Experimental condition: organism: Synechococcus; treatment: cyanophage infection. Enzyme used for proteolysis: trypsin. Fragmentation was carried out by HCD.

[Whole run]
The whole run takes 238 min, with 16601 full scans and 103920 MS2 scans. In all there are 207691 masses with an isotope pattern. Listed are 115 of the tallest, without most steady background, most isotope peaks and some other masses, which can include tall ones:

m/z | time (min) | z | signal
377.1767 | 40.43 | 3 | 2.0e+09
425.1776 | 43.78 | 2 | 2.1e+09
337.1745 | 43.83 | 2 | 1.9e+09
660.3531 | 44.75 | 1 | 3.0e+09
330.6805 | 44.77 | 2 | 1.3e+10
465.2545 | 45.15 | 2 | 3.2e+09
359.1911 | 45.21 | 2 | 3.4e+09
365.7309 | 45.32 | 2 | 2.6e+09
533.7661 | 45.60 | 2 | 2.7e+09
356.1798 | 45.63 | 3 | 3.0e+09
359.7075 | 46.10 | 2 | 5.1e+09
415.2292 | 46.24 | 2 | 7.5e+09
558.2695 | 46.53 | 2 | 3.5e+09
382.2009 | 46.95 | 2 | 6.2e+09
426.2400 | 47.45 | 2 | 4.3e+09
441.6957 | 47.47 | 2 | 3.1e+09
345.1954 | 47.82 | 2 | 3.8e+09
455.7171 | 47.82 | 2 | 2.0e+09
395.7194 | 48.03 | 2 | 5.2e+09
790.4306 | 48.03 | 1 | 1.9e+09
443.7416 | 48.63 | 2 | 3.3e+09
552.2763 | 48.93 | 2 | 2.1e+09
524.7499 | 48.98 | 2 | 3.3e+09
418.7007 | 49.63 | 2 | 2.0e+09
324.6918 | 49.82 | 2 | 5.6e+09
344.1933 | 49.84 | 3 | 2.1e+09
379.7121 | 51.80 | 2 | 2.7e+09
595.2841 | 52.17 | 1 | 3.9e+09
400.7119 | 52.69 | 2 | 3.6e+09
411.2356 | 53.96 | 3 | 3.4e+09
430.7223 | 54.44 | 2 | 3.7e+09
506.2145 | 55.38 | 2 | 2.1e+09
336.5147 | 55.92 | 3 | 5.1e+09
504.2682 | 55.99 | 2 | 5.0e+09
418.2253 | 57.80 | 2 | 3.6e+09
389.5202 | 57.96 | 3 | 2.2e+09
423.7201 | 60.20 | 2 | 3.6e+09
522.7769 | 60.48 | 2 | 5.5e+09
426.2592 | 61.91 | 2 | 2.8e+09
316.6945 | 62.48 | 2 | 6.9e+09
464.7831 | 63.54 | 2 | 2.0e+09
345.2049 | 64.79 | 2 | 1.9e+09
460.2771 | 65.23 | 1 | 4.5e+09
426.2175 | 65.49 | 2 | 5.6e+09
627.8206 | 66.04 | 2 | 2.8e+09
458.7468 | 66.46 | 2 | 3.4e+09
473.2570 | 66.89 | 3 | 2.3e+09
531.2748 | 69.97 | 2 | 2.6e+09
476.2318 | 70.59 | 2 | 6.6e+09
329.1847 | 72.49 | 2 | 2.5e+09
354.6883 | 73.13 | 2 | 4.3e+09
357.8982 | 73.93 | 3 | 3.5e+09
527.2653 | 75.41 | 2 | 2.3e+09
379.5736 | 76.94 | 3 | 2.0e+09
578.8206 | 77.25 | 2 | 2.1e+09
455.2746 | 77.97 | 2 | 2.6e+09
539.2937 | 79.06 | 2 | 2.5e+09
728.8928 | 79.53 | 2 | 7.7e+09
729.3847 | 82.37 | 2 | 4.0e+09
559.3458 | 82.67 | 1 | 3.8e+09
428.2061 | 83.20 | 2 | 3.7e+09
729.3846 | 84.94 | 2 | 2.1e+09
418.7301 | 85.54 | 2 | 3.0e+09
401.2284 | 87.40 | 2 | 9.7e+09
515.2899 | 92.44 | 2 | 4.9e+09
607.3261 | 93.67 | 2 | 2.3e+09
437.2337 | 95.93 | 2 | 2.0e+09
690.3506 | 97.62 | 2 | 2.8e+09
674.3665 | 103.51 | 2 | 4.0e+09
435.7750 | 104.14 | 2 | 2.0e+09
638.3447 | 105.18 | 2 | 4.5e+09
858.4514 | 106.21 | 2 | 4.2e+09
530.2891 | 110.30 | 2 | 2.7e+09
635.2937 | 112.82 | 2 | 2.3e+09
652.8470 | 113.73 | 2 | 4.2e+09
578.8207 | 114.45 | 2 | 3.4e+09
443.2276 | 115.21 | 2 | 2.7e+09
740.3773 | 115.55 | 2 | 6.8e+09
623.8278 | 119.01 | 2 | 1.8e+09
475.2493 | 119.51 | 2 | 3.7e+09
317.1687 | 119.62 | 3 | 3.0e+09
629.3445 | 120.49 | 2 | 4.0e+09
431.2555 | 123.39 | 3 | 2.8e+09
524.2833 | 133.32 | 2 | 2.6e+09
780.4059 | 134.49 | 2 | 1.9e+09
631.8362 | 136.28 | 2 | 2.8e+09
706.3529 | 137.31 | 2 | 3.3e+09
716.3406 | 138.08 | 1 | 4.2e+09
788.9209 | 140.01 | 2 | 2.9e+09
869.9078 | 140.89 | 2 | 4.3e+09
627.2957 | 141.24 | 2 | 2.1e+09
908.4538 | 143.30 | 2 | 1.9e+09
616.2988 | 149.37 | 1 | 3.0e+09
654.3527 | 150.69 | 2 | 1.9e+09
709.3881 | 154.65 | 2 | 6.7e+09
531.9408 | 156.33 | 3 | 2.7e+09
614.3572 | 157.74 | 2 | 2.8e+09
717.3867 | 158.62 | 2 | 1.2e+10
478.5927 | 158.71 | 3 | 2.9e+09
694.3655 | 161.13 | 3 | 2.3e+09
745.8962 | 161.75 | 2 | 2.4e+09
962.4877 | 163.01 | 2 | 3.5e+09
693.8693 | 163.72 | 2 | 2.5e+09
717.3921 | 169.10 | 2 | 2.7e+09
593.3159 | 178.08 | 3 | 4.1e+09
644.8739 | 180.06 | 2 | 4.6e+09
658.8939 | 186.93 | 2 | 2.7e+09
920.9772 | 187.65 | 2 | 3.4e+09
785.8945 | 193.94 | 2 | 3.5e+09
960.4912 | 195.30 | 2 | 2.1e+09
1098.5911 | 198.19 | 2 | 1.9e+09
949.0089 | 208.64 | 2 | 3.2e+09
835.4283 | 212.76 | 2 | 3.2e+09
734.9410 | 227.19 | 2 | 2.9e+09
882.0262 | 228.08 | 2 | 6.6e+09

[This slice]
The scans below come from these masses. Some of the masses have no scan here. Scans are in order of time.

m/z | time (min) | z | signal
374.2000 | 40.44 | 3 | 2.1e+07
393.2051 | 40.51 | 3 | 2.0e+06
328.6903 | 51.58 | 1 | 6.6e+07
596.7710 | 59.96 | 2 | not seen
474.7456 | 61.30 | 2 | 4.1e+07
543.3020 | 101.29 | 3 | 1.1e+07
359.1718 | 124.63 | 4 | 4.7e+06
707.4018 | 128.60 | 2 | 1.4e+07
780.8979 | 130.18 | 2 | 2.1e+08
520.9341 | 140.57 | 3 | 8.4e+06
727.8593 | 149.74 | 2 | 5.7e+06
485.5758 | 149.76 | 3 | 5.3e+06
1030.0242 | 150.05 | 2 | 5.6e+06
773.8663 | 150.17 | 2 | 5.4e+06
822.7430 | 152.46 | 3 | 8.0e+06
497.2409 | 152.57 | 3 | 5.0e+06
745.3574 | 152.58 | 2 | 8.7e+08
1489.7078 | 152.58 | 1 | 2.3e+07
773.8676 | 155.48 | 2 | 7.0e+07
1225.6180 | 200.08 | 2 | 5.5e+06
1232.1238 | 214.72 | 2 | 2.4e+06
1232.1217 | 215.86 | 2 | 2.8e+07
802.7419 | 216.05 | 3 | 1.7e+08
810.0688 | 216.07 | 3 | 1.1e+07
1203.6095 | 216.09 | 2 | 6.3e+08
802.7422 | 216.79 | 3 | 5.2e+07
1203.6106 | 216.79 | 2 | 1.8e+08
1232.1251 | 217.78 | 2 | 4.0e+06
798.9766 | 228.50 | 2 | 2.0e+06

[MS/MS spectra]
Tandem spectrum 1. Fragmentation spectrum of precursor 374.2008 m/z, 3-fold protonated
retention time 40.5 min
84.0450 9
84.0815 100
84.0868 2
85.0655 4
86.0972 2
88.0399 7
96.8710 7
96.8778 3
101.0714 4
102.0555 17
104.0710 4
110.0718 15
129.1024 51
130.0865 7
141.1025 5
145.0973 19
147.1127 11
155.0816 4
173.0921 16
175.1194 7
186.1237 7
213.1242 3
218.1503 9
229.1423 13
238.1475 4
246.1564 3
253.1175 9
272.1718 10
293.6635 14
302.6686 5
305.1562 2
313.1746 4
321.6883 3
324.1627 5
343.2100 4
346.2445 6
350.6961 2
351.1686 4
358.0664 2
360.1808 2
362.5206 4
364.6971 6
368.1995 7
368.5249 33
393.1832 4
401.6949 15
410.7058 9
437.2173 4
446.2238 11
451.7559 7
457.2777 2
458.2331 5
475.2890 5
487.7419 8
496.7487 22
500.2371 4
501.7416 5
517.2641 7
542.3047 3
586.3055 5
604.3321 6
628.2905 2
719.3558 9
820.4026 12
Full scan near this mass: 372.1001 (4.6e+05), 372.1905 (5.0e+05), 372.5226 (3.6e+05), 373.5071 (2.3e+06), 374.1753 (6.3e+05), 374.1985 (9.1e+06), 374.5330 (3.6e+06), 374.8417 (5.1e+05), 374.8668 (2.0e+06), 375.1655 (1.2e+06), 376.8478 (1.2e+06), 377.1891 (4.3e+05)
Peak identities:
y1 147.1127
y2 218.1503
y3 346.2445
y4 475.2890
y4++ 238.1475
y5 604.3321
y5++ 302.6686
y6 719.3558
y6++ 360.1808
y7 820.4026
y7++ 410.7058
y8++ 446.2238
y9++ 496.7487
b5 517.2641
b9++ 487.7419
y1-H2O 129.1024
y1-NH3 130.0865
y4-H2O 457.2777
y4-H2O++ 229.1423
y5-H2O++ 293.6635
y8-H2O++ 437.2173
b2-NH3 213.1242
b5-NH3 500.2371
b6-H2O 628.2905
precursor-H2O+++ 368.1995
precursor-NH3+++ 368.5249
immonium E-H2O 84.0450
immonium K-NH3 84.0815
immonium D 88.0399
immonium E 102.0555
Assignment: KTATDEEKAK (confident, 99%)

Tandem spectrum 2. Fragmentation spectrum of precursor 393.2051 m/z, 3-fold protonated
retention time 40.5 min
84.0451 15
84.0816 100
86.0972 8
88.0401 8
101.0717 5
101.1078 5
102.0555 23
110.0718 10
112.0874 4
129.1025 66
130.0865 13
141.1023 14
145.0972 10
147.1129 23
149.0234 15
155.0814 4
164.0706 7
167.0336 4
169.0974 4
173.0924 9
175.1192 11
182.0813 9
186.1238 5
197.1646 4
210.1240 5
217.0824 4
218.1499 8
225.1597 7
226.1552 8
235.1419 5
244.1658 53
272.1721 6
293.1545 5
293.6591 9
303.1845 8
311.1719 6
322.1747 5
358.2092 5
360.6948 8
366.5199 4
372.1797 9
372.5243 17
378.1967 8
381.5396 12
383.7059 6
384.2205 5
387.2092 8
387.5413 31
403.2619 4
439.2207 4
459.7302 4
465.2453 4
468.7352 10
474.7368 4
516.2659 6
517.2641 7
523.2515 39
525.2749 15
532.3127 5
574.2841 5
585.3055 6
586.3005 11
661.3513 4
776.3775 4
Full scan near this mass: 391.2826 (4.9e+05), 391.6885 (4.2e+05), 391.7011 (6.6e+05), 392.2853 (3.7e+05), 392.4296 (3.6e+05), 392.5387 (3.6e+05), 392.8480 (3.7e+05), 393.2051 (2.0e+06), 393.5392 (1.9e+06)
Peak identities: no ion series assigned
Assignment: none found

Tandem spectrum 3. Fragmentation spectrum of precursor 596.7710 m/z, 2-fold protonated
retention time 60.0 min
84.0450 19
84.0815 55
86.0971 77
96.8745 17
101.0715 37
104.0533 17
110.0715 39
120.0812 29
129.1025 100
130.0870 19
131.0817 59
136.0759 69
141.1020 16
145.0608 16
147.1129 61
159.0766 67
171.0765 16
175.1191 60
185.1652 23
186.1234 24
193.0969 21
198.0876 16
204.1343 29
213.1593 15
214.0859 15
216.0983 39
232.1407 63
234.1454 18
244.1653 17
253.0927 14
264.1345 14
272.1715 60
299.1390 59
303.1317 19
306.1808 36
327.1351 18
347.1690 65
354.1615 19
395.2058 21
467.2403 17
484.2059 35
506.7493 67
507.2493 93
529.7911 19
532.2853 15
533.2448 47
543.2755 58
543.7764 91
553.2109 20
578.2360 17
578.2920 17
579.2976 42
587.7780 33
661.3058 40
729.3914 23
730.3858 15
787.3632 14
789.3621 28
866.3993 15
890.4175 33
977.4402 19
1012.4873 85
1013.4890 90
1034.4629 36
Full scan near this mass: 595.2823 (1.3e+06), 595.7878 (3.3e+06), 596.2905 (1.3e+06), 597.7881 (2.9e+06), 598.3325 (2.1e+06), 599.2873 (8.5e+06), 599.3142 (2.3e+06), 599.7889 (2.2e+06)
Peak identities:
y1 175.1191
y2 232.1407
y3 347.1690
y4 533.2448
y5 661.3058
y6 789.3621
y7 890.4175
y8 977.4402
y9 1034.4629
b2 159.0766
b3 216.0983
b4 303.1317
b3-H2O 198.0876
a2 131.0817
immonium Q-NH3 84.0450
immonium Q 101.0715
Assignment: SAGSTQQWN[Deamidated]GR (confident, 99%)

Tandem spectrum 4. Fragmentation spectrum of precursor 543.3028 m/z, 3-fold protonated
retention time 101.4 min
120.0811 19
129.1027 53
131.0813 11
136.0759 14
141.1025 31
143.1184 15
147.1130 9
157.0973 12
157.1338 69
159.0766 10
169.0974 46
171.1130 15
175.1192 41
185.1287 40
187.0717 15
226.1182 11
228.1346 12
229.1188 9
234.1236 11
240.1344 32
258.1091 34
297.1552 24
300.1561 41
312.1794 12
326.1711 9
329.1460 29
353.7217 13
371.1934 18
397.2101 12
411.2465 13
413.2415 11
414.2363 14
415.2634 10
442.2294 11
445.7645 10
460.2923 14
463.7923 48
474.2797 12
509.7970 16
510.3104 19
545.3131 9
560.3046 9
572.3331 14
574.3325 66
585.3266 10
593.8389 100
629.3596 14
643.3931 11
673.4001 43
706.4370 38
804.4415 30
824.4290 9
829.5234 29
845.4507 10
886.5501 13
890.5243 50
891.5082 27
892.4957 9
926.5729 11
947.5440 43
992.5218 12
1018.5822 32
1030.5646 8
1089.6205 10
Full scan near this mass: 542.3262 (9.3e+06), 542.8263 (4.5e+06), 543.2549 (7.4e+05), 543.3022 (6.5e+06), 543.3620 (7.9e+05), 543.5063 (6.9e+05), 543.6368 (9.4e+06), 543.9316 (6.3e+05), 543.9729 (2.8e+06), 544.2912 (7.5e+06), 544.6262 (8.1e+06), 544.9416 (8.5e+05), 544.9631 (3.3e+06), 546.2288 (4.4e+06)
Peak identities:
y1 175.1192
y2 312.1794
y3 411.2465
y4 510.3104
y6 706.4370
y6++ 353.7217
y8 890.5243
y8++ 445.7645
y9 947.5440
y9++ 474.2797
y10 1018.5822
y10++ 509.7970
y11 1089.6205
y11++ 545.3131
y12++ 593.8389
y13++ 629.3596
b2 185.1287
b3 300.1561
b4 371.1934
b5 442.2294
y12-NH3++ 585.3266
a2 157.1338
AP-CO internal 141.1025
DA-CO internal 159.0766
AP internal 169.0974
DA internal 187.0717
AGP internal 226.1182
LD internal 229.1188
AAP internal 240.1344
DAA internal 258.1091
PAAG internal 297.1552
Assignment: ALDAAPAAGPSPVVVHR (confident, 99%)
Looks chimeric with: GVKEPQTSMVNSVVR/3 at m/z 544.29, with b2 157.0973, b4 414.2363, y4 460.2923, y5 574.3325, y6 673.4001, y7 804.4415, y9 992.5218

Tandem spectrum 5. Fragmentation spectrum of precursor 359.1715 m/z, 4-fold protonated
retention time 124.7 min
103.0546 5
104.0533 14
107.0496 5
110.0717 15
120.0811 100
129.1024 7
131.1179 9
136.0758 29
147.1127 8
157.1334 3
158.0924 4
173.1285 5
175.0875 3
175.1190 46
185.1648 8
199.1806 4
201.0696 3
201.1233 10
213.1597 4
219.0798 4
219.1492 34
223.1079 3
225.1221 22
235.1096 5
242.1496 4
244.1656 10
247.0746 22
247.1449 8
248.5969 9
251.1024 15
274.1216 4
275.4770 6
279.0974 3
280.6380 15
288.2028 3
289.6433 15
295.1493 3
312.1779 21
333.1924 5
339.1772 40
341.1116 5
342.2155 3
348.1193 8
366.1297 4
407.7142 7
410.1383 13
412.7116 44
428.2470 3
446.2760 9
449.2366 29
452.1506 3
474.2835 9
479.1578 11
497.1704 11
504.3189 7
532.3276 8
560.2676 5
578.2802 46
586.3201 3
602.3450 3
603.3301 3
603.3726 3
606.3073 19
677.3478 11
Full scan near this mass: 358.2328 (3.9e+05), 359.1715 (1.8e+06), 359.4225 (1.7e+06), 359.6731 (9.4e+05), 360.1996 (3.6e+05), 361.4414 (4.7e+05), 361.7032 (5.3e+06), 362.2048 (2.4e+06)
Peak identities:
y1 175.1190
y2 312.1779
y3 449.2366
y3++ 225.1221
y4 578.2802
y4++ 289.6433
y5 677.3478
y5++ 339.1772
y6++ 412.7116
y6+++ 275.4770
b2 247.0746
b3 410.1383
b4 497.1704
y1-NH3 158.0924
y2-NH3 295.1493
y4-H2O 560.2676
y4-H2O++ 280.6380
b4-H2O 479.1578
a2 219.0798
SL-CO internal 173.1285
SL internal 201.1233
FV-CO internal 219.1492
YS-CO internal 223.1079
FV internal 247.1449
YS internal 251.1024
DY internal 279.0974
DYS-H2O internal 348.1193
DYS internal 366.1297
immonium M 104.0533
immonium H 110.0717
immonium F 120.0811
immonium Y 136.0758
Assignment: MDYSLFVEHHR (confident, 99%)

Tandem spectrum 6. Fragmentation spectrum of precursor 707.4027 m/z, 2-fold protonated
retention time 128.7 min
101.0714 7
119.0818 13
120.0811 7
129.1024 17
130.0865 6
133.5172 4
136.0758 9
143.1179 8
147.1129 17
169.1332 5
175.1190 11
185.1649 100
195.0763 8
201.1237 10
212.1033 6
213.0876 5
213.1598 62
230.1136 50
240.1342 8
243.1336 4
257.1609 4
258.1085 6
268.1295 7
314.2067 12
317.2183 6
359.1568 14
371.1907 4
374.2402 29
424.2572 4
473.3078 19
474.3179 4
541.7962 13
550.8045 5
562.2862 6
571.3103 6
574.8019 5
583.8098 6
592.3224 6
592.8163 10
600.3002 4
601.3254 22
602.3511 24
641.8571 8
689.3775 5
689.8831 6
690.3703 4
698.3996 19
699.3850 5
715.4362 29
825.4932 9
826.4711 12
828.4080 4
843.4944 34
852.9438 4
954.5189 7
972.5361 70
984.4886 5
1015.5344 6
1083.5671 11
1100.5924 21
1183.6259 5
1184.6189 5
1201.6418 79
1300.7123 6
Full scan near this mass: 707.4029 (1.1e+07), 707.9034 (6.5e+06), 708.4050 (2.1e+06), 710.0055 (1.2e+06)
Peak identities:
y1 147.1129
y3 317.2183
y4 374.2402
y5 473.3078
y6 602.3511
y7 715.4362
y8 843.4944
y9 972.5361
y10 1100.5924
y10++ 550.8045
y11 1201.6418
y11++ 601.3254
y12 1300.7123
b2 213.1598
b3 314.2067
b5 571.3103
y1-H2O 129.1024
y1-NH3 130.0865
y8-NH3 826.4711
y9-H2O 954.5189
y10-NH3 1083.5671
y10-H2O++ 541.7962
y11-H2O 1183.6259
y11-NH3 1184.6189
y11-H2O++ 592.3224
y11-NH3++ 592.8163
y12-H2O++ 641.8571
b4-H2O 424.2572
a2 185.1649
precursor-H2O++ 698.3996
VT internal 201.1237
TQ-H2O internal 212.1033
TQ internal 230.1136
LE internal 243.1336
QE internal 258.1085
TQE internal 359.1568
EQL internal 371.1907
immonium Q 101.0714
Assignment: IVTQEQLEVGGLK (confident, 99%)

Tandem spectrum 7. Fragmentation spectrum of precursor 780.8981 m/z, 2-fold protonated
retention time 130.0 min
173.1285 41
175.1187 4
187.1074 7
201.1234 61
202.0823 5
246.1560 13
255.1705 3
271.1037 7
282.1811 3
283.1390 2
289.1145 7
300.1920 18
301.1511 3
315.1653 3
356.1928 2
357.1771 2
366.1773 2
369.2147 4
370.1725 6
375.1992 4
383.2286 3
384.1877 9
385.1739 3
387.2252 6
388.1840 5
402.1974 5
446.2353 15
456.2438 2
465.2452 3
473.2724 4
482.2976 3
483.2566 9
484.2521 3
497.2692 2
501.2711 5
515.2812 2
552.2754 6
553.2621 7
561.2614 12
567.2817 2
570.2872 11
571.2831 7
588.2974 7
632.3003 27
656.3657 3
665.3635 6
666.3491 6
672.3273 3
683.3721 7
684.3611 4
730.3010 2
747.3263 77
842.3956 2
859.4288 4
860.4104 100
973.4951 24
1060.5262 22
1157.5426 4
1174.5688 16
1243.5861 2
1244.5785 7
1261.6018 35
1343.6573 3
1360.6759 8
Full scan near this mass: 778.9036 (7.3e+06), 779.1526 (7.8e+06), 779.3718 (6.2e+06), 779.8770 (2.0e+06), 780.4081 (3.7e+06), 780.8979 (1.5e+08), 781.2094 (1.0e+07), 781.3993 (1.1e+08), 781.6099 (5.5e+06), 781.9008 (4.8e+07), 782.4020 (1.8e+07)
Peak identities:
y1 175.1187
y2 246.1560
y3 375.1992
y4 446.2353
y5 561.2614
y6 632.3003
y7 747.3263
y8 860.4104
y9 973.4951
y10 1060.5262
y11 1174.5688
y12 1261.6018
y13 1360.6759
b2 201.1234
b3 300.1920
b4 387.2252
b5 501.2711
b6 588.2974
y7-NH3 730.3010
y8-H2O 842.3956
y11-NH3 1157.5426
y12-H2O 1243.5861
y12-NH3 1244.5785
y13-NH3++ 672.3273
b3-H2O 282.1811
b4-H2O 369.2147
b5-H2O 483.2566
b6-H2O 570.2872
b7-H2O 683.3721
b7-NH3 684.3611
a2 173.1285
a5 473.2724
VS internal 187.1074
SN internal 202.0823
SNS-H2O internal 271.1037
VSN-H2O internal 283.1390
SNS internal 289.1145
VSN internal 301.1511
NSI internal 315.1653
VSNS internal 388.1840
SNSI internal 402.1974
Assignment: SIVSNSIIN[Deamidated]ADAEAR (confident, 99%)

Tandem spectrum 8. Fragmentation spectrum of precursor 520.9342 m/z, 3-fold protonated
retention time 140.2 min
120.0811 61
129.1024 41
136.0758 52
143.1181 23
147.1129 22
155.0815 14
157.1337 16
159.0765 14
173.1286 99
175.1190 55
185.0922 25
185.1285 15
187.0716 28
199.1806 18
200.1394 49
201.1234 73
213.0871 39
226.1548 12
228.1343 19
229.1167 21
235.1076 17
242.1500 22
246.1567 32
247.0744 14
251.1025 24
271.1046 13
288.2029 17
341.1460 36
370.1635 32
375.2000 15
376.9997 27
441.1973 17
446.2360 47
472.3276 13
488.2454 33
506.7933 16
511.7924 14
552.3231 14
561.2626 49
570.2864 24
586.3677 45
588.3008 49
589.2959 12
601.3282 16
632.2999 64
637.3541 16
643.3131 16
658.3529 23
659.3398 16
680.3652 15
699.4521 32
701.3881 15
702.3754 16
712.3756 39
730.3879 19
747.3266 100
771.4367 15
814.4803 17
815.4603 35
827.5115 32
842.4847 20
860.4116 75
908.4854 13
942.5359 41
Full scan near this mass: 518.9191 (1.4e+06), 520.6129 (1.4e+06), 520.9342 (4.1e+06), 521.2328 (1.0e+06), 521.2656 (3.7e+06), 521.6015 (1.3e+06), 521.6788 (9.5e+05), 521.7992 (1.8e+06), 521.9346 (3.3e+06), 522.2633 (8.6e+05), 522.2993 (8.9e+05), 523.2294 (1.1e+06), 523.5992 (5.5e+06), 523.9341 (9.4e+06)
The same neutral mass as scan 7, at another charge, but 10 min later. Recurring here: that scan's y1, y2, y3, y4, y5, y6, y7 and y8.
Peak identities:
y1 175.1190
y2 246.1567
y3 375.2000
y4 446.2360
y5 561.2626
y6 632.2999
y7 747.3266
y8 860.4116
b2 201.1234
b6 588.3008
b7 701.3881
b6-H2O 570.2864
a2 173.1286
Assignment: SIVSNSIIN[Deamidated]ADAEAR (confident, 99%)

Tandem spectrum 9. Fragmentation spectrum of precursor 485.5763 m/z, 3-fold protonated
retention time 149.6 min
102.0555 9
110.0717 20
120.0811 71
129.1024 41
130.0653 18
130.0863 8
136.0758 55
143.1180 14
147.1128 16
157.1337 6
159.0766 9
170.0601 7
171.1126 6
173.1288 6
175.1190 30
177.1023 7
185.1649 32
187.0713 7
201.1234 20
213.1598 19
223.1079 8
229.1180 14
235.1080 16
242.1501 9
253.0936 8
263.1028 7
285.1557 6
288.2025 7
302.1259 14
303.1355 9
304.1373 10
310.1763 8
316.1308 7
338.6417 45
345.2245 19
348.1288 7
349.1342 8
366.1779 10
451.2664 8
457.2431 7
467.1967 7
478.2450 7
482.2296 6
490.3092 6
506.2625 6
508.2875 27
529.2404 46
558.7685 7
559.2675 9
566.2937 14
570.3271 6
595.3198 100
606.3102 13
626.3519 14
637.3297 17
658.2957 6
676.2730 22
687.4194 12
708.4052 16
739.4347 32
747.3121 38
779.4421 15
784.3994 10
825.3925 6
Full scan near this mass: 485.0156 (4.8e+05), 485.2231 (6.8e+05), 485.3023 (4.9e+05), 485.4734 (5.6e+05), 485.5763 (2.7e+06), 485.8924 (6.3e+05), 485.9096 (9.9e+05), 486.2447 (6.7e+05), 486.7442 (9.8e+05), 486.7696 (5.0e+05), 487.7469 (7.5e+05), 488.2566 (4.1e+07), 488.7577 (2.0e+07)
Peak identities:
y1 175.1190
y3 345.2245
y4 508.2875
y5 595.3198
y6 708.4052
y7 779.4421
b2 253.0936
b3 366.1779
b4 529.2404
b5 676.2730
b5++ 338.6417
b6 747.3121
AV-CO internal 143.1180
AV internal 171.1126
LS-CO internal 173.1288
LS internal 201.1234
DL internal 229.1180
YA internal 235.1080
immonium H 110.0717
immonium Y 136.0758
Assignment: HDLYM[Oxidation]ALSYAVR (confident, 99%)

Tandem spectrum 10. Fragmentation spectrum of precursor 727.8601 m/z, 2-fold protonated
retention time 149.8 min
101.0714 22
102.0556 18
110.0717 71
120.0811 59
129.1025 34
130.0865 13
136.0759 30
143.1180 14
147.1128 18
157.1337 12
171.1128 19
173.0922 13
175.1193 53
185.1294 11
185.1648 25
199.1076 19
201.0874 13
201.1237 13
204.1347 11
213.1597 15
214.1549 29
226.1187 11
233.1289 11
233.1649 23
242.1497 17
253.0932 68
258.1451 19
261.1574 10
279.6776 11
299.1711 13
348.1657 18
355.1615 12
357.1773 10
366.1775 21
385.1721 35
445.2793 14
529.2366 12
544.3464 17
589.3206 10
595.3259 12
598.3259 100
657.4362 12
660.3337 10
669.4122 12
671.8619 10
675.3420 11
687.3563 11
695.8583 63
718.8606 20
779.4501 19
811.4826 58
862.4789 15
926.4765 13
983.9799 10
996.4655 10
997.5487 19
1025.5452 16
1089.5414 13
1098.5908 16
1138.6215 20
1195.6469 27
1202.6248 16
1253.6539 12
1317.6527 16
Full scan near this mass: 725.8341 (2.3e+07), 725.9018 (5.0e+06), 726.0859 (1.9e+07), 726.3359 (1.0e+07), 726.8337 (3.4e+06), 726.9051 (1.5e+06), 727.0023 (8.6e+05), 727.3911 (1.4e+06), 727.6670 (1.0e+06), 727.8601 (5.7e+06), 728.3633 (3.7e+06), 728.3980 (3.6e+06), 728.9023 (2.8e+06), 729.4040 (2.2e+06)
Same neutral mass as scan 9, at another charge and at about the same time. Recurring here: scan 9's b2, b3, b4, y1 and y5.
Peak identities:
y1 175.1193
y5 595.3259
y8 926.4765
y9 1089.5414
y10 1202.6248
y11 1317.6527
b2 253.0932
b3 366.1775
b4 529.2366
y8-CH4SO 862.4789
y9-CH4SO 1025.5452
y10-CH4SO 1138.6215
y11-CH4SO 1253.6539
b3-H2O 348.1657
precursor-CH4SO++ 695.8583
precursor-H2O++ 718.8606
immonium H 110.0717
immonium Y 136.0759
Assignment: HDLYM[Oxidation]ALSYAVR (confident, 99%)

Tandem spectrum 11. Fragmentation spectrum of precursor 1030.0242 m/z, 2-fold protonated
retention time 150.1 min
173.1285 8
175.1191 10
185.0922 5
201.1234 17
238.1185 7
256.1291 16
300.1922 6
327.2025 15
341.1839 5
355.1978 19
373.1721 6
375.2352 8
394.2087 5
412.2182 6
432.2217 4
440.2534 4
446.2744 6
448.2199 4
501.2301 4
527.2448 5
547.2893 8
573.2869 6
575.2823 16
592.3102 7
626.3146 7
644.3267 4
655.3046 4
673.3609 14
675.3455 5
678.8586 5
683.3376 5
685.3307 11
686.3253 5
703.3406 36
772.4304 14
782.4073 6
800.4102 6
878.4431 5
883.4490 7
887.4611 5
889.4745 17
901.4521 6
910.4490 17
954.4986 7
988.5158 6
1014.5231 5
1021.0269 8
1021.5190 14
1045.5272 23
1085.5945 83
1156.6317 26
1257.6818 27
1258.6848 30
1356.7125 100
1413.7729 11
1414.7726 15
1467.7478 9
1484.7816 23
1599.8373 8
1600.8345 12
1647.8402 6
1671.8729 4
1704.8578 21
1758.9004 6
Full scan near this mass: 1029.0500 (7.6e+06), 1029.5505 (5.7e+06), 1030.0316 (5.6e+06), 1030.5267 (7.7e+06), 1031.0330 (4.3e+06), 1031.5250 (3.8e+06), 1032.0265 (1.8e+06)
Peak identities:
y1 175.1191
y3 432.2217
y6 673.3609
y7 772.4304
y8 887.4611
y9 988.5158
y10 1045.5272
y13 1356.7125
y13++ 678.8586
y14 1484.7816
y15 1647.8402
y16 1704.8578
b2 185.0922
b3 256.1291
b4 355.1978
b5 412.2182
b6 575.2823
b7 703.3406
b9 901.4521
b10 1014.5231
y14-NH3 1467.7478
b3-H2O 238.1185
b5-H2O 394.2087
b7-H2O 685.3307
a4 327.2025
a6 547.2893
a7 675.3455
precursor-H2O++ 1021.0269
precursor-NH3++ 1021.5190
GTDV internal 373.1721
QPTL internal 440.2534
VGYQ internal 448.2199
Assignment: PSAVGYQPTLGTDVGALQER (confident, 99%)

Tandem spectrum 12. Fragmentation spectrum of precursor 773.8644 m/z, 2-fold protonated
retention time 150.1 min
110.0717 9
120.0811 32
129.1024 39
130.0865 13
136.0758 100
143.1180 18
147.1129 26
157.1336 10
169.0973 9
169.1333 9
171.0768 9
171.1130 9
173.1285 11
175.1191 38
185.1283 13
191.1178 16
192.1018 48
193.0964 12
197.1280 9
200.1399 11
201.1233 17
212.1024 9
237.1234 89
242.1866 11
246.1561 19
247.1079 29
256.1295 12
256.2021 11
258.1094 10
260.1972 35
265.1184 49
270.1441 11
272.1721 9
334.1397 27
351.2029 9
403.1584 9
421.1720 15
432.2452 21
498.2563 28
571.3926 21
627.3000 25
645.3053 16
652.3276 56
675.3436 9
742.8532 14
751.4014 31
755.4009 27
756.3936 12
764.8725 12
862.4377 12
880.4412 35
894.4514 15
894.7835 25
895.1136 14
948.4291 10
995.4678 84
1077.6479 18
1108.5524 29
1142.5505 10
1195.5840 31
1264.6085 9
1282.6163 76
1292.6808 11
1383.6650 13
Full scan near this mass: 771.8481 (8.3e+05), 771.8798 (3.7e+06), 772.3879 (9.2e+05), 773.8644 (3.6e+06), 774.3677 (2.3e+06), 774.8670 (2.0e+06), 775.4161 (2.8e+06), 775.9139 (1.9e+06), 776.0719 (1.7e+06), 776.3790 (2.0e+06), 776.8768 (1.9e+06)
Peak identities:
y1 147.1129
y2 260.1972
y3 432.2452
y5 652.3276
y6 751.4014
y7 880.4412
y8 995.4678
y9 1108.5524
y10 1195.5840
y11 1282.6163
y12 1383.6650
b2 265.1184
y1-H2O 129.1024
y1-NH3 130.0865
y2-H2O 242.1866
y7-H2O 862.4377
y11-H2O 1264.6085
b2-H2O 247.1079
b3-H2O 334.1397
b4-H2O 421.1720
a2 237.1234
SL-CO internal 173.1285
SL internal 201.1233
immonium Y 136.0758
Assignment: YTSSLDEVYGD[Carbamidomethyl]LK (tentative, 60%)

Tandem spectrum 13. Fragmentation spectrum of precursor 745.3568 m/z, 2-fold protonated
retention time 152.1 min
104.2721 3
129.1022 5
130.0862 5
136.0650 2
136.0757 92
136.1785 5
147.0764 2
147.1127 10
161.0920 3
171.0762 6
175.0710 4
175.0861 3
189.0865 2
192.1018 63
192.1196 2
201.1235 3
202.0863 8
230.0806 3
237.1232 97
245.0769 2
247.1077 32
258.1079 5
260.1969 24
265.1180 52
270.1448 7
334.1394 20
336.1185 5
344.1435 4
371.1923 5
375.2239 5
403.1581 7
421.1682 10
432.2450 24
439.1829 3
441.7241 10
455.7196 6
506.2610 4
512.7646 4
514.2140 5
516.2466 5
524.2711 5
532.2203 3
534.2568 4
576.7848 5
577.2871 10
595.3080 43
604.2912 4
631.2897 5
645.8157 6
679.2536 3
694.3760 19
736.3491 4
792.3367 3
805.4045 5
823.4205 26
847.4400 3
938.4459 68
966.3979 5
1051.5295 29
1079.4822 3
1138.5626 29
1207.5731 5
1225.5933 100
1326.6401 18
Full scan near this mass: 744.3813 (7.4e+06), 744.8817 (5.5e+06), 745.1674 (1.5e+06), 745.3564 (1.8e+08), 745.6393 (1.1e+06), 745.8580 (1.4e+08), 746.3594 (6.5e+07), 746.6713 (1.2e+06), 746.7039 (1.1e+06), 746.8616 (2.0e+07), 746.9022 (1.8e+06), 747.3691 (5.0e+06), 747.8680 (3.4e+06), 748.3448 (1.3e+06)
Peak identities:
y1 147.1127
y2 260.1969
y3 375.2239
y4 432.2450
y5 595.3080
y6 694.3760
y7 823.4205
y8 938.4459
y9 1051.5295
y10 1138.5626
y11 1225.5933
y12 1326.6401
b2 265.1180
b4 439.1829
y1-H2O 129.1022
y1-NH3 130.0862
y7-H2O 805.4045
y11-H2O 1207.5731
y11-H2O++ 604.2912
b2-H2O 247.1077
b3-H2O 334.1394
b4-H2O 421.1682
b5-H2O 534.2568
a2 237.1232
precursor-H2O++ 736.3491
SS-CO internal 147.0764
TS-CO internal 161.0920
TS-H2O internal 171.0762
SS internal 175.0710
TS internal 189.0865
SL internal 201.1235
DE internal 245.0769
YGD internal 336.1185
DEV internal 344.1435
immonium Y 136.0757
Assignment: YTSSLDEVYGDLK (confident, 99%)

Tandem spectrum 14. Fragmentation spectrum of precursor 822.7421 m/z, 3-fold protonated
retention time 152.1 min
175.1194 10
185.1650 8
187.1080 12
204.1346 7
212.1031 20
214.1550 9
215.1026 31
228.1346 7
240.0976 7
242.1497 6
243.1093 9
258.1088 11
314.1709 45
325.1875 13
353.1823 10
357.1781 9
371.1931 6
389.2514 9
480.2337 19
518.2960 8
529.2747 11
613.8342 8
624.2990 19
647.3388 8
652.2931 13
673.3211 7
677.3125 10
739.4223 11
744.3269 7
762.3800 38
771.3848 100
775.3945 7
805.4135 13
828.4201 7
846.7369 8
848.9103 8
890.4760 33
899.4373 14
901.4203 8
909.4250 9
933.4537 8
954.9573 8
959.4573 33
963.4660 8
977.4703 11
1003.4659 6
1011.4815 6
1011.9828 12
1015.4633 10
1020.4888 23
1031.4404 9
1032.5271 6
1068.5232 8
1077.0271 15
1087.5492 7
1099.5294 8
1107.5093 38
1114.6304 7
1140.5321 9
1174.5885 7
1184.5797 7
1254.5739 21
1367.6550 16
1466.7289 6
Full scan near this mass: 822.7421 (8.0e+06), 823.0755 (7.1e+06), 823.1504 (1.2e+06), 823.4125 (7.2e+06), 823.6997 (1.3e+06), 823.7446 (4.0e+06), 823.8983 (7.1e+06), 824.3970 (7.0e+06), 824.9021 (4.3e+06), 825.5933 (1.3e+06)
Peak identities:
y2 204.1346
y4 389.2514
y5 518.2960
y6 647.3388
y7 775.3945
y8 977.4703
y9 1140.5321
y10 1254.5739
y11 1367.6550
y12 1466.7289
y14++ 848.9103
y15++ 899.4373
y16++ 963.4660
y17++ 1020.4888
y18++ 1077.0271
b2 215.1026
b3 314.1709
y8-H2O 959.4573
y8-H2O++ 480.2337
y16-NH3++ 954.9573
y17-H2O++ 1011.4815
y17-NH3++ 1011.9828
y18-NH3++ 1068.5232
a2 187.1080
Assignment: VDVLNQTTEVINYW[Oxidation]QEEGKGK (fairly confident, 90%)

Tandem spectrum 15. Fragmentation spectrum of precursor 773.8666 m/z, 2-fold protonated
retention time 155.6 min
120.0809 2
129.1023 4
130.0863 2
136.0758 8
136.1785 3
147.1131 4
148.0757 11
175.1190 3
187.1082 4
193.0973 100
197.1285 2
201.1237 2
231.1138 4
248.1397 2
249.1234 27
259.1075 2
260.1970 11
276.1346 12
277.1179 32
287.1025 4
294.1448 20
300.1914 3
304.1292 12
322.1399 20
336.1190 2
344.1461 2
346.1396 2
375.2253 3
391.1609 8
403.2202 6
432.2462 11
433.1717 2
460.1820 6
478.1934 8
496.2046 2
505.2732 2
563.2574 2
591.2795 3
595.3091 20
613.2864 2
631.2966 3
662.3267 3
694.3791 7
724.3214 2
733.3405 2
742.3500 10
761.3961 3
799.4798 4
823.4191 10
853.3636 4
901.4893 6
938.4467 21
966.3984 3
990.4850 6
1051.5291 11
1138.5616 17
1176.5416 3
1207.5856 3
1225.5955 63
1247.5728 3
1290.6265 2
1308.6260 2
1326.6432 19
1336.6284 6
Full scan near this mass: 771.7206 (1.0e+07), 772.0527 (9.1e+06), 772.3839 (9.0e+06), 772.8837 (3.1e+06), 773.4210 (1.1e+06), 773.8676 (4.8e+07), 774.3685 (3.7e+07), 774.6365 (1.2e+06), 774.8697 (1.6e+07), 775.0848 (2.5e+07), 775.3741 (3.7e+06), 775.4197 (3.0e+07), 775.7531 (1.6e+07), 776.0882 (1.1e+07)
Against scan 13, the neutral mass is about 57.02 Da heavier. Recurring here: that scan's y5, y6, y7, y8, y9, y10, y11 and y12. Moved by the same mass: scan 13's b2 to 322.1399, b4 to 496.2046.
Peak identities:
y1 147.1131
y2 260.1970
y3 375.2253
y4 432.2462
y5 595.3091
y6 694.3791
y7 823.4191
y8 938.4467
y9 1051.5291
y10 1138.5616
y11 1225.5955
y12 1326.6432
b2 322.1399
b4 496.2046
b6 724.3214
b7 853.3636
y1-H2O 129.1023
y1-NH3 130.0863
y11-H2O 1207.5856
y12-H2O 1308.6260
b2-H2O 304.1292
b3-H2O 391.1609
b4-H2O 478.1934
b5-H2O 591.2795
a1 193.0973
a2 294.1448
SL internal 201.1237
YGD internal 336.1190
DEV internal 344.1461
immonium Y 136.0758
Assignment: [Carbamidomethyl]-YTSSLDEVYGDLK (leaning, 65%)

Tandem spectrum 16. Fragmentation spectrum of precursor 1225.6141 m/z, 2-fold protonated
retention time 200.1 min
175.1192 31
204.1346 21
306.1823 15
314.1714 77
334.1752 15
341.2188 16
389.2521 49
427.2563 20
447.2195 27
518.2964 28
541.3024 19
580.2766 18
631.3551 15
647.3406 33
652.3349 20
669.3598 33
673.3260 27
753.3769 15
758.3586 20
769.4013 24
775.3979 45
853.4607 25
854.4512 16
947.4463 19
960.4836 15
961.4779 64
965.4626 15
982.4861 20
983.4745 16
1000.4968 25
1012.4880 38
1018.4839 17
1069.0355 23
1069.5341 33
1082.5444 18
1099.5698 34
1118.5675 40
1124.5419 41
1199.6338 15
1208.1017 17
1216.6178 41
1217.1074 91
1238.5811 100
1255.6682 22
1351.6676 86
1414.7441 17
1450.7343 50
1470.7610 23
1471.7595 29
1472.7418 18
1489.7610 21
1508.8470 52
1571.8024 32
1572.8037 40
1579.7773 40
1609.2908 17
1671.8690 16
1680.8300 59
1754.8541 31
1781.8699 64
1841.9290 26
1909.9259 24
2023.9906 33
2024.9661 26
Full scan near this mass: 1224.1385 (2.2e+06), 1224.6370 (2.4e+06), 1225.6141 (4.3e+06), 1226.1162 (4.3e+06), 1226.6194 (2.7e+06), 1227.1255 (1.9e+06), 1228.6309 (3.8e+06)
Compared with scan 14, the neutral mass is about 15.99 Da lighter. Shared peaks include scan 14's b3, y2, y4, y5, y6 and y7. Shifted by that mass: that scan's y8 to 961.4779, y9 to 1124.5419, y10 to 1238.5811, y11 to 1351.6676, y12 to 1450.7343.
Peak identities:
y2 204.1346
y4 389.2521
y5 518.2964
y6 647.3406
y7 775.3979
y8 961.4779
y9 1124.5419
y10 1238.5811
y11 1351.6676
y12 1450.7343
y13 1579.7773
y14 1680.8300
y15 1781.8699
y16 1909.9259
y17 2023.9906
y17++ 1012.4880
y18++ 1069.0355
y19++ 1118.5675
b3 314.1714
b4 427.2563
b5 541.3024
b6 669.3598
b9 1000.4968
b10 1099.5698
b13 1489.7610
b6-NH3 652.3349
b7-NH3 753.3769
b9-H2O 982.4861
b9-NH3 983.4745
b10-NH3 1082.5444
b13-H2O 1471.7595
b13-NH3 1472.7418
precursor-H2O++ 1216.6178
precursor-NH3++ 1217.1074
y18++ 13C 1069.5341
Assignment: VDVLNQTTEVINYWQEEGKGK (confident, 99%)

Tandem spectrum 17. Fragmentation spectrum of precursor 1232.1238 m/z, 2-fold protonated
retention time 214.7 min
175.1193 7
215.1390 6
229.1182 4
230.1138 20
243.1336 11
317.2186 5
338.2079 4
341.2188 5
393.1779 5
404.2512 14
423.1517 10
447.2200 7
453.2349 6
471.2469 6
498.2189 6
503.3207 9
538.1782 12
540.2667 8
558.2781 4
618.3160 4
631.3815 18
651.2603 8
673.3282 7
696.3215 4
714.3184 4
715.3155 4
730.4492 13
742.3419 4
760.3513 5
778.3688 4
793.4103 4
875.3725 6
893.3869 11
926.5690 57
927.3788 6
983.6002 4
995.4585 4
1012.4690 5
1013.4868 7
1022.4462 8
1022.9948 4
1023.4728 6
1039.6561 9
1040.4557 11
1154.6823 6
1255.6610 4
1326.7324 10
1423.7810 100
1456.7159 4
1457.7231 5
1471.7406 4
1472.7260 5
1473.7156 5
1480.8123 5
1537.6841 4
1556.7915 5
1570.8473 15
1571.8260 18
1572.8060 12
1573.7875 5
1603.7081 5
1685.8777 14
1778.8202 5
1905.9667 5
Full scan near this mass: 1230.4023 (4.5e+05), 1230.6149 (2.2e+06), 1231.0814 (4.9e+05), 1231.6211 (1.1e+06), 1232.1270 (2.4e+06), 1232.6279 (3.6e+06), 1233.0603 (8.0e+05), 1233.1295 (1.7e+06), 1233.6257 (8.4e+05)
Peak identities: no ion series assigned
Assignment: no confident match

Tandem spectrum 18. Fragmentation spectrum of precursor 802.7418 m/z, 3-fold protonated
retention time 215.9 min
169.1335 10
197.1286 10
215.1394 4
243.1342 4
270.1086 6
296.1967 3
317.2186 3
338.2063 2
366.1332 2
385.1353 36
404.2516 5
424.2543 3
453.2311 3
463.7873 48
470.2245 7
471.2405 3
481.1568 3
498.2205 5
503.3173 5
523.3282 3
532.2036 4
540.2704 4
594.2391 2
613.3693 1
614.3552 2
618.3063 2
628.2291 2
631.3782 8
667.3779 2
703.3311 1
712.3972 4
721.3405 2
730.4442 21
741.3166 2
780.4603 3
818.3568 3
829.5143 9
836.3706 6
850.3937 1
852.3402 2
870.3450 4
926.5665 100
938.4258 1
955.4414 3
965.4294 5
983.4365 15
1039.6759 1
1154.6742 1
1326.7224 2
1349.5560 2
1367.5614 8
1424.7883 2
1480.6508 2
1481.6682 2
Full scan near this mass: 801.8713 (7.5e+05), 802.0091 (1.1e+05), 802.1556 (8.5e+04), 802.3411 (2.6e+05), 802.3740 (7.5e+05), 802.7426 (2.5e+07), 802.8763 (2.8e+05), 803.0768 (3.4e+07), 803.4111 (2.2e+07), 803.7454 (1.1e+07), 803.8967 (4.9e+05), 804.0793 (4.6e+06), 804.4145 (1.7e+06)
Peak identities:
y3 317.2186
y4 404.2516
y5 503.3173
y6 631.3782
y7 730.4442
y8 829.5143
y9 926.5665
y9++ 463.7873
y11 1154.6742
y13 1326.7224
y14++ 712.3972
b2 243.1342
b4 471.2405
b6 721.3405
b7 836.3706
b8 983.4365
b12 1367.5614
b13 1480.6508
y6-H2O 613.3693
y6-NH3 614.3552
b3-H2O 338.2063
b4-H2O 453.2311
b5-H2O 540.2704
b6-H2O 703.3311
b7-H2O 818.3568
b8-H2O 965.4294
b12-H2O 1349.5560
a2 215.1394
a8 955.4414
PV-CO internal 169.1335
PV internal 197.1286
PGD internal 270.1086
PVV internal 296.1967
PGDD internal 385.1353
PVVQ internal 424.2543
DSYD internal 481.1568
PGDDI internal 498.2205
Assignment: ELLDSYDFPGDDIPVVQVSGLK (confident, 99%)

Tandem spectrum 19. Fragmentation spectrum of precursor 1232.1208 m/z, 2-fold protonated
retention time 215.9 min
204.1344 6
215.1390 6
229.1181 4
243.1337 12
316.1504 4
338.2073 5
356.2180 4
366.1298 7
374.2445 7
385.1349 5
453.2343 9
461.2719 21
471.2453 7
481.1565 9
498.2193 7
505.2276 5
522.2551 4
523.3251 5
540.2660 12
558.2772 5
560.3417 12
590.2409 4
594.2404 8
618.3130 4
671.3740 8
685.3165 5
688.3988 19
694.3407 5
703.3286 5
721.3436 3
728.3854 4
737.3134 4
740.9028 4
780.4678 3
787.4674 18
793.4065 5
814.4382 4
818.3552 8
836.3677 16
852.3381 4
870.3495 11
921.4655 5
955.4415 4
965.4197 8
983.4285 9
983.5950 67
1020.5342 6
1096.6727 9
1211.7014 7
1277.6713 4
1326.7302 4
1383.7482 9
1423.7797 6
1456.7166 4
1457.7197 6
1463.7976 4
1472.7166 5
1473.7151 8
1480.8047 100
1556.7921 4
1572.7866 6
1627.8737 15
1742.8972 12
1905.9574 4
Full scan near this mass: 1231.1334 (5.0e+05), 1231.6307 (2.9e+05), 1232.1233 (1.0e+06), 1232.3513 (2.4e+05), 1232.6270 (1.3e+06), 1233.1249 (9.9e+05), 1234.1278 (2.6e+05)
Peak identities: no ion series assigned
Assignment: unknown

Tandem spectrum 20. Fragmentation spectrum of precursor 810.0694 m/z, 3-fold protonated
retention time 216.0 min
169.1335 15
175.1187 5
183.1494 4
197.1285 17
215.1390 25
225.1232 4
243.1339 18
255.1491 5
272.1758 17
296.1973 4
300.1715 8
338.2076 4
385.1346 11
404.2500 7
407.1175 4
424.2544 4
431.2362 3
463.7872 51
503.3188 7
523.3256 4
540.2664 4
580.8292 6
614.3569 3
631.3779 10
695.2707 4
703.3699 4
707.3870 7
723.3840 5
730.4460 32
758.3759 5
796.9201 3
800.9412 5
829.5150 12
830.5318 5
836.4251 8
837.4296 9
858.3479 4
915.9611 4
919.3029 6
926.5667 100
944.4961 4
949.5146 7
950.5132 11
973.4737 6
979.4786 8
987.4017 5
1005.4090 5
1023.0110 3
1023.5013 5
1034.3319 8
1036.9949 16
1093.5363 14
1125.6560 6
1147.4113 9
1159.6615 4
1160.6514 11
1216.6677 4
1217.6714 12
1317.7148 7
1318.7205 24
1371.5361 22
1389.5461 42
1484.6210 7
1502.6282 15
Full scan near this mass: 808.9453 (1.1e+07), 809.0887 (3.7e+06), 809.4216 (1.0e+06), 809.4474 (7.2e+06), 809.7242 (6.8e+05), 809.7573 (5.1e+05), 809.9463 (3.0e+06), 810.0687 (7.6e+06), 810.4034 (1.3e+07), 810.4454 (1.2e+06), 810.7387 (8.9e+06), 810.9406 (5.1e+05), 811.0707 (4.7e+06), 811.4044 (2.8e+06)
Compared with scan 18, this peptide measures about 21.98 Da heavier. Shared peaks include that scan's b2, y4, y5, y6, y7, y8, y9 and y9++. Moved by the same mass, divided by the ion's charge: scan 18's b12 to 1389.5461, b13 to 1502.6282, y14++ to 723.3840.
Peak identities:
y4 404.2500
y5 503.3188
y6 631.3779
y7 730.4460
y8 829.5150
y9 926.5667
y9++ 463.7872
y14++ 723.3840
y15++ 796.9201
y18++ 979.4786
y19++ 1036.9949
y20++ 1093.5363
b2 243.1339
b12 1389.5461
b13 1502.6282
y6-NH3 614.3569
b2-H2O 225.1232
b3-H2O 338.2076
b5-H2O 540.2664
b12-H2O 1371.5361
b13-H2O 1484.6210
a2 215.1390
PV-CO internal 169.1335
PV internal 197.1285
PVV internal 296.1973
PGD[Cation:Na]D internal 407.1175
PVVQ internal 424.2544
PVVQV internal 523.3256
Assignment: ELLDSYDFPGDDIPVVQVSGLK, carrying a sodium ion in place of a proton (+21.982 Da) at an undetermined site (fairly confident, 90%)

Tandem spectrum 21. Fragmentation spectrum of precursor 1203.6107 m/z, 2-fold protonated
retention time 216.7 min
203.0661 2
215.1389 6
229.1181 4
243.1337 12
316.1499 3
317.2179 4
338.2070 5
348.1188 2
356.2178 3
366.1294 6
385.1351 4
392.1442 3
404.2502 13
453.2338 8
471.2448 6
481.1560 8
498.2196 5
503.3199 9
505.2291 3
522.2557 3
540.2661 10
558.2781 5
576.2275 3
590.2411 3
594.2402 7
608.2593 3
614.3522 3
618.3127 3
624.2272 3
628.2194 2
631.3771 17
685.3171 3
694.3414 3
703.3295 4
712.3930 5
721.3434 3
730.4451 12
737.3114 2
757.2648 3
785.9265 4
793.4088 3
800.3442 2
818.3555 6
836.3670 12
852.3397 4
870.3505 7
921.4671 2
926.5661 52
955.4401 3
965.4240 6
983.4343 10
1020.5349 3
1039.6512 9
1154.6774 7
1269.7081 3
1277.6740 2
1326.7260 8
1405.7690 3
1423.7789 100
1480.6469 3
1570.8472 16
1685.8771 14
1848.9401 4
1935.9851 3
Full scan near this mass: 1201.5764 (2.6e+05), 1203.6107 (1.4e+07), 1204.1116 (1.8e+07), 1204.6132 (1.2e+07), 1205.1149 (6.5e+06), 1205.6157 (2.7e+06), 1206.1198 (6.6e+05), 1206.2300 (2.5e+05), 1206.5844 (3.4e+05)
The same neutral mass as scan 18, in a different charge state. The peaks in common include scan 18's y4, y5, y6, y7, y9, y11, y13 and y14++.
Peak identities:
y3 317.2179
y4 404.2502
y5 503.3199
y6 631.3771
y7 730.4451
y9 926.5661
y10 1039.6512
y11 1154.6774
y12 1269.7081
y13 1326.7260
y14 1423.7789
y14++ 712.3930
y15 1570.8472
y15++ 785.9265
y16 1685.8771
y17 1848.9401
y18 1935.9851
b2 243.1337
b3 356.2178
b4 471.2448
b5 558.2781
b6 721.3434
b7 836.3670
b8 983.4343
b13 1480.6469
y6-NH3 614.3522
y14-H2O 1405.7690
b3-H2O 338.2070
b4-H2O 453.2338
b5-H2O 540.2661
b6-H2O 703.3295
b7-H2O 818.3555
b8-H2O 965.4240
a2 215.1389
a8 955.4401
DS internal 203.0661
LD internal 229.1181
LDS internal 316.1499
DSY-H2O internal 348.1188
DSY internal 366.1294
PGDD internal 385.1351
DSYD internal 481.1560
PGDDI internal 498.2196
Assignment: ELLDSYDFPGDDIPVVQVSGLK (confident, 99%)

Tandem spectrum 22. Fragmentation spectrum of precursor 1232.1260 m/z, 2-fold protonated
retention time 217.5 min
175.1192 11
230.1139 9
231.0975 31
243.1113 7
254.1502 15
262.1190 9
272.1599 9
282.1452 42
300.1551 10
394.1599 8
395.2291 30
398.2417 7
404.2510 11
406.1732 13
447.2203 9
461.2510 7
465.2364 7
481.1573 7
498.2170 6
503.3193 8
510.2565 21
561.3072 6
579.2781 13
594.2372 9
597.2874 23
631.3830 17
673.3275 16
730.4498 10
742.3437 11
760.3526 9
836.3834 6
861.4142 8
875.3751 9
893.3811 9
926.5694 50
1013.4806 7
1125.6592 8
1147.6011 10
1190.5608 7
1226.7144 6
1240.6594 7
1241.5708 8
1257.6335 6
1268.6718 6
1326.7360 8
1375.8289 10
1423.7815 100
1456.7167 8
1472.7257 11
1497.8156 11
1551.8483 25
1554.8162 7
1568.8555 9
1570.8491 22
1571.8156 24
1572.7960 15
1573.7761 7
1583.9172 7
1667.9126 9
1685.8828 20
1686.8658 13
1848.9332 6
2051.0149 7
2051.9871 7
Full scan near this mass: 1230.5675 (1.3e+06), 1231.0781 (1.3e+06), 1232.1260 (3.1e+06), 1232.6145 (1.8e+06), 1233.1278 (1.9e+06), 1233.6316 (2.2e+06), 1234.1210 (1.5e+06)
Against scan 21, this peptide measures about 57.03 Da heavier. The peaks in common include scan 21's y6, y7, y9, y13, y14, y15, y16 and y17. Moved by the same mass: that scan's b7 to 893.3811.
Peak identities:
y4 404.2510
y5 503.3193
y6 631.3830
y7 730.4498
y9 926.5694
y13 1326.7360
y14 1423.7815
y15 1570.8491
y16 1685.8828
y17 1848.9332
y19 2051.0149
b2 300.1551
b7 893.3811
b2-H2O 282.1452
b3-H2O 395.2291
b4-H2O 510.2565
b5-H2O 597.2874
b6-H2O 760.3526
b7-H2O 875.3751
a2 272.1599
DSYD internal 481.1573
PGDDI internal 498.2170
Assignment: E[Carbamidomethyl]LLDSYDFPGDDIPVVQVSGLK (tentative, 50%); alternatively [Carbamidomethyl]-ELLDSYDFPGDDIPVVQVSGLK (doubtful, 10%)

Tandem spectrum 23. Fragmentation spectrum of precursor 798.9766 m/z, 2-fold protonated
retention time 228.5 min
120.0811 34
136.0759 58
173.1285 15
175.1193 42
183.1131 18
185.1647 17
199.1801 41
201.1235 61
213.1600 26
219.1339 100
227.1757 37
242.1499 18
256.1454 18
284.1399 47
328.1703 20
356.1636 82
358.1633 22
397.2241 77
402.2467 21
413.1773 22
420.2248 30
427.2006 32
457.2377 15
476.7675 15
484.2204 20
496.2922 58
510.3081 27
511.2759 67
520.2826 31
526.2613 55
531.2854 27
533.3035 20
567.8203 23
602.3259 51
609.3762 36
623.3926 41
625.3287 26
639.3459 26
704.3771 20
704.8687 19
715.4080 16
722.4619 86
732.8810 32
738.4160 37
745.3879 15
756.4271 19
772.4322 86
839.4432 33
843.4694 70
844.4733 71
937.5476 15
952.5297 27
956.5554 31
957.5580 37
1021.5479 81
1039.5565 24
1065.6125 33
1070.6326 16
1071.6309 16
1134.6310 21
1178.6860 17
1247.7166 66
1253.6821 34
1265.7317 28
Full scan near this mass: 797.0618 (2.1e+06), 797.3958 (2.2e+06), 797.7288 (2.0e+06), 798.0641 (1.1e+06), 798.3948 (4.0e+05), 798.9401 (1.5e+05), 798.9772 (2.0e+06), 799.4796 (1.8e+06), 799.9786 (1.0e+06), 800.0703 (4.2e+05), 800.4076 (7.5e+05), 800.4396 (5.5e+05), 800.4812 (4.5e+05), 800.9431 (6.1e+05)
Peak identities:
y2 219.1339
b2 227.1757
b4 510.3081
b5 623.3926
b6 722.4619
b9 937.5476
b11 1065.6125
b12 1178.6860
b13 1265.7317
y2-H2O 201.1235
b13-H2O 1247.7166
a2 199.1801
GAL internal 242.1499
LPW internal 397.2241
PWLV internal 496.2922
Assignment: LLPWLVGGTGALSIVT (confident, 99%)

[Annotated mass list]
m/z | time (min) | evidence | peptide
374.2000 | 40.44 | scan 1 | KTATDEEKAK
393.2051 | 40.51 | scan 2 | unassigned
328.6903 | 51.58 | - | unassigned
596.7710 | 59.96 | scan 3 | SAGSTQQWN[Deamidated]GR
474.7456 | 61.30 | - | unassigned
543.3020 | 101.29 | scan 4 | ALDAAPAAGPSPVVVHR
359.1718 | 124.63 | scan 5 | MDYSLFVEHHR
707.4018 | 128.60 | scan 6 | IVTQEQLEVGGLK
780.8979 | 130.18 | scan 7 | SIVSNSIIN[Deamidated]ADAEAR
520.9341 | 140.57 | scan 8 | SIVSNSIIN[Deamidated]ADAEAR
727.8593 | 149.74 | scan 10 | HDLYM[Oxidation]ALSYAVR
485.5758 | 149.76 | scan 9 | HDLYM[Oxidation]ALSYAVR
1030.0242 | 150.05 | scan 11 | PSAVGYQPTLGTDVGALQER
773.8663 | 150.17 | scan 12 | YTSSLDEVYGD[Carbamidomethyl]LK (uncertain)
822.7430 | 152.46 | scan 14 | VDVLNQTTEVINYW[Oxidation]QEEGKGK
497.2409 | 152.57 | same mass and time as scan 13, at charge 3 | YTSSLDEVYGDLK
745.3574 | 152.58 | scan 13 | YTSSLDEVYGDLK
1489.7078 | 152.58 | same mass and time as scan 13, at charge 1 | YTSSLDEVYGDLK
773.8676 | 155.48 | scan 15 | [Carbamidomethyl]-YTSSLDEVYGDLK (uncertain)
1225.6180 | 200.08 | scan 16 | VDVLNQTTEVINYWQEEGKGK
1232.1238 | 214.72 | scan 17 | unassigned
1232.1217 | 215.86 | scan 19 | unassigned
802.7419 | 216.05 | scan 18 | ELLDSYDFPGDDIPVVQVSGLK
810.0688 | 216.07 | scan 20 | ELLDSYDFPGDDIPVVQVSGLK + a sodium ion in place of a proton (+21.982 Da) (site open)
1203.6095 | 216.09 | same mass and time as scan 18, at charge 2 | ELLDSYDFPGDDIPVVQVSGLK
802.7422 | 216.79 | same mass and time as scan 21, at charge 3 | ELLDSYDFPGDDIPVVQVSGLK
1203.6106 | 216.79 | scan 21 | ELLDSYDFPGDDIPVVQVSGLK
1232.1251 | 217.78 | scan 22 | E[Carbamidomethyl]LLDSYDFPGDDIPVVQVSGLK (uncertain)
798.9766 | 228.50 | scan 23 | LLPWLVGGTGALSIVT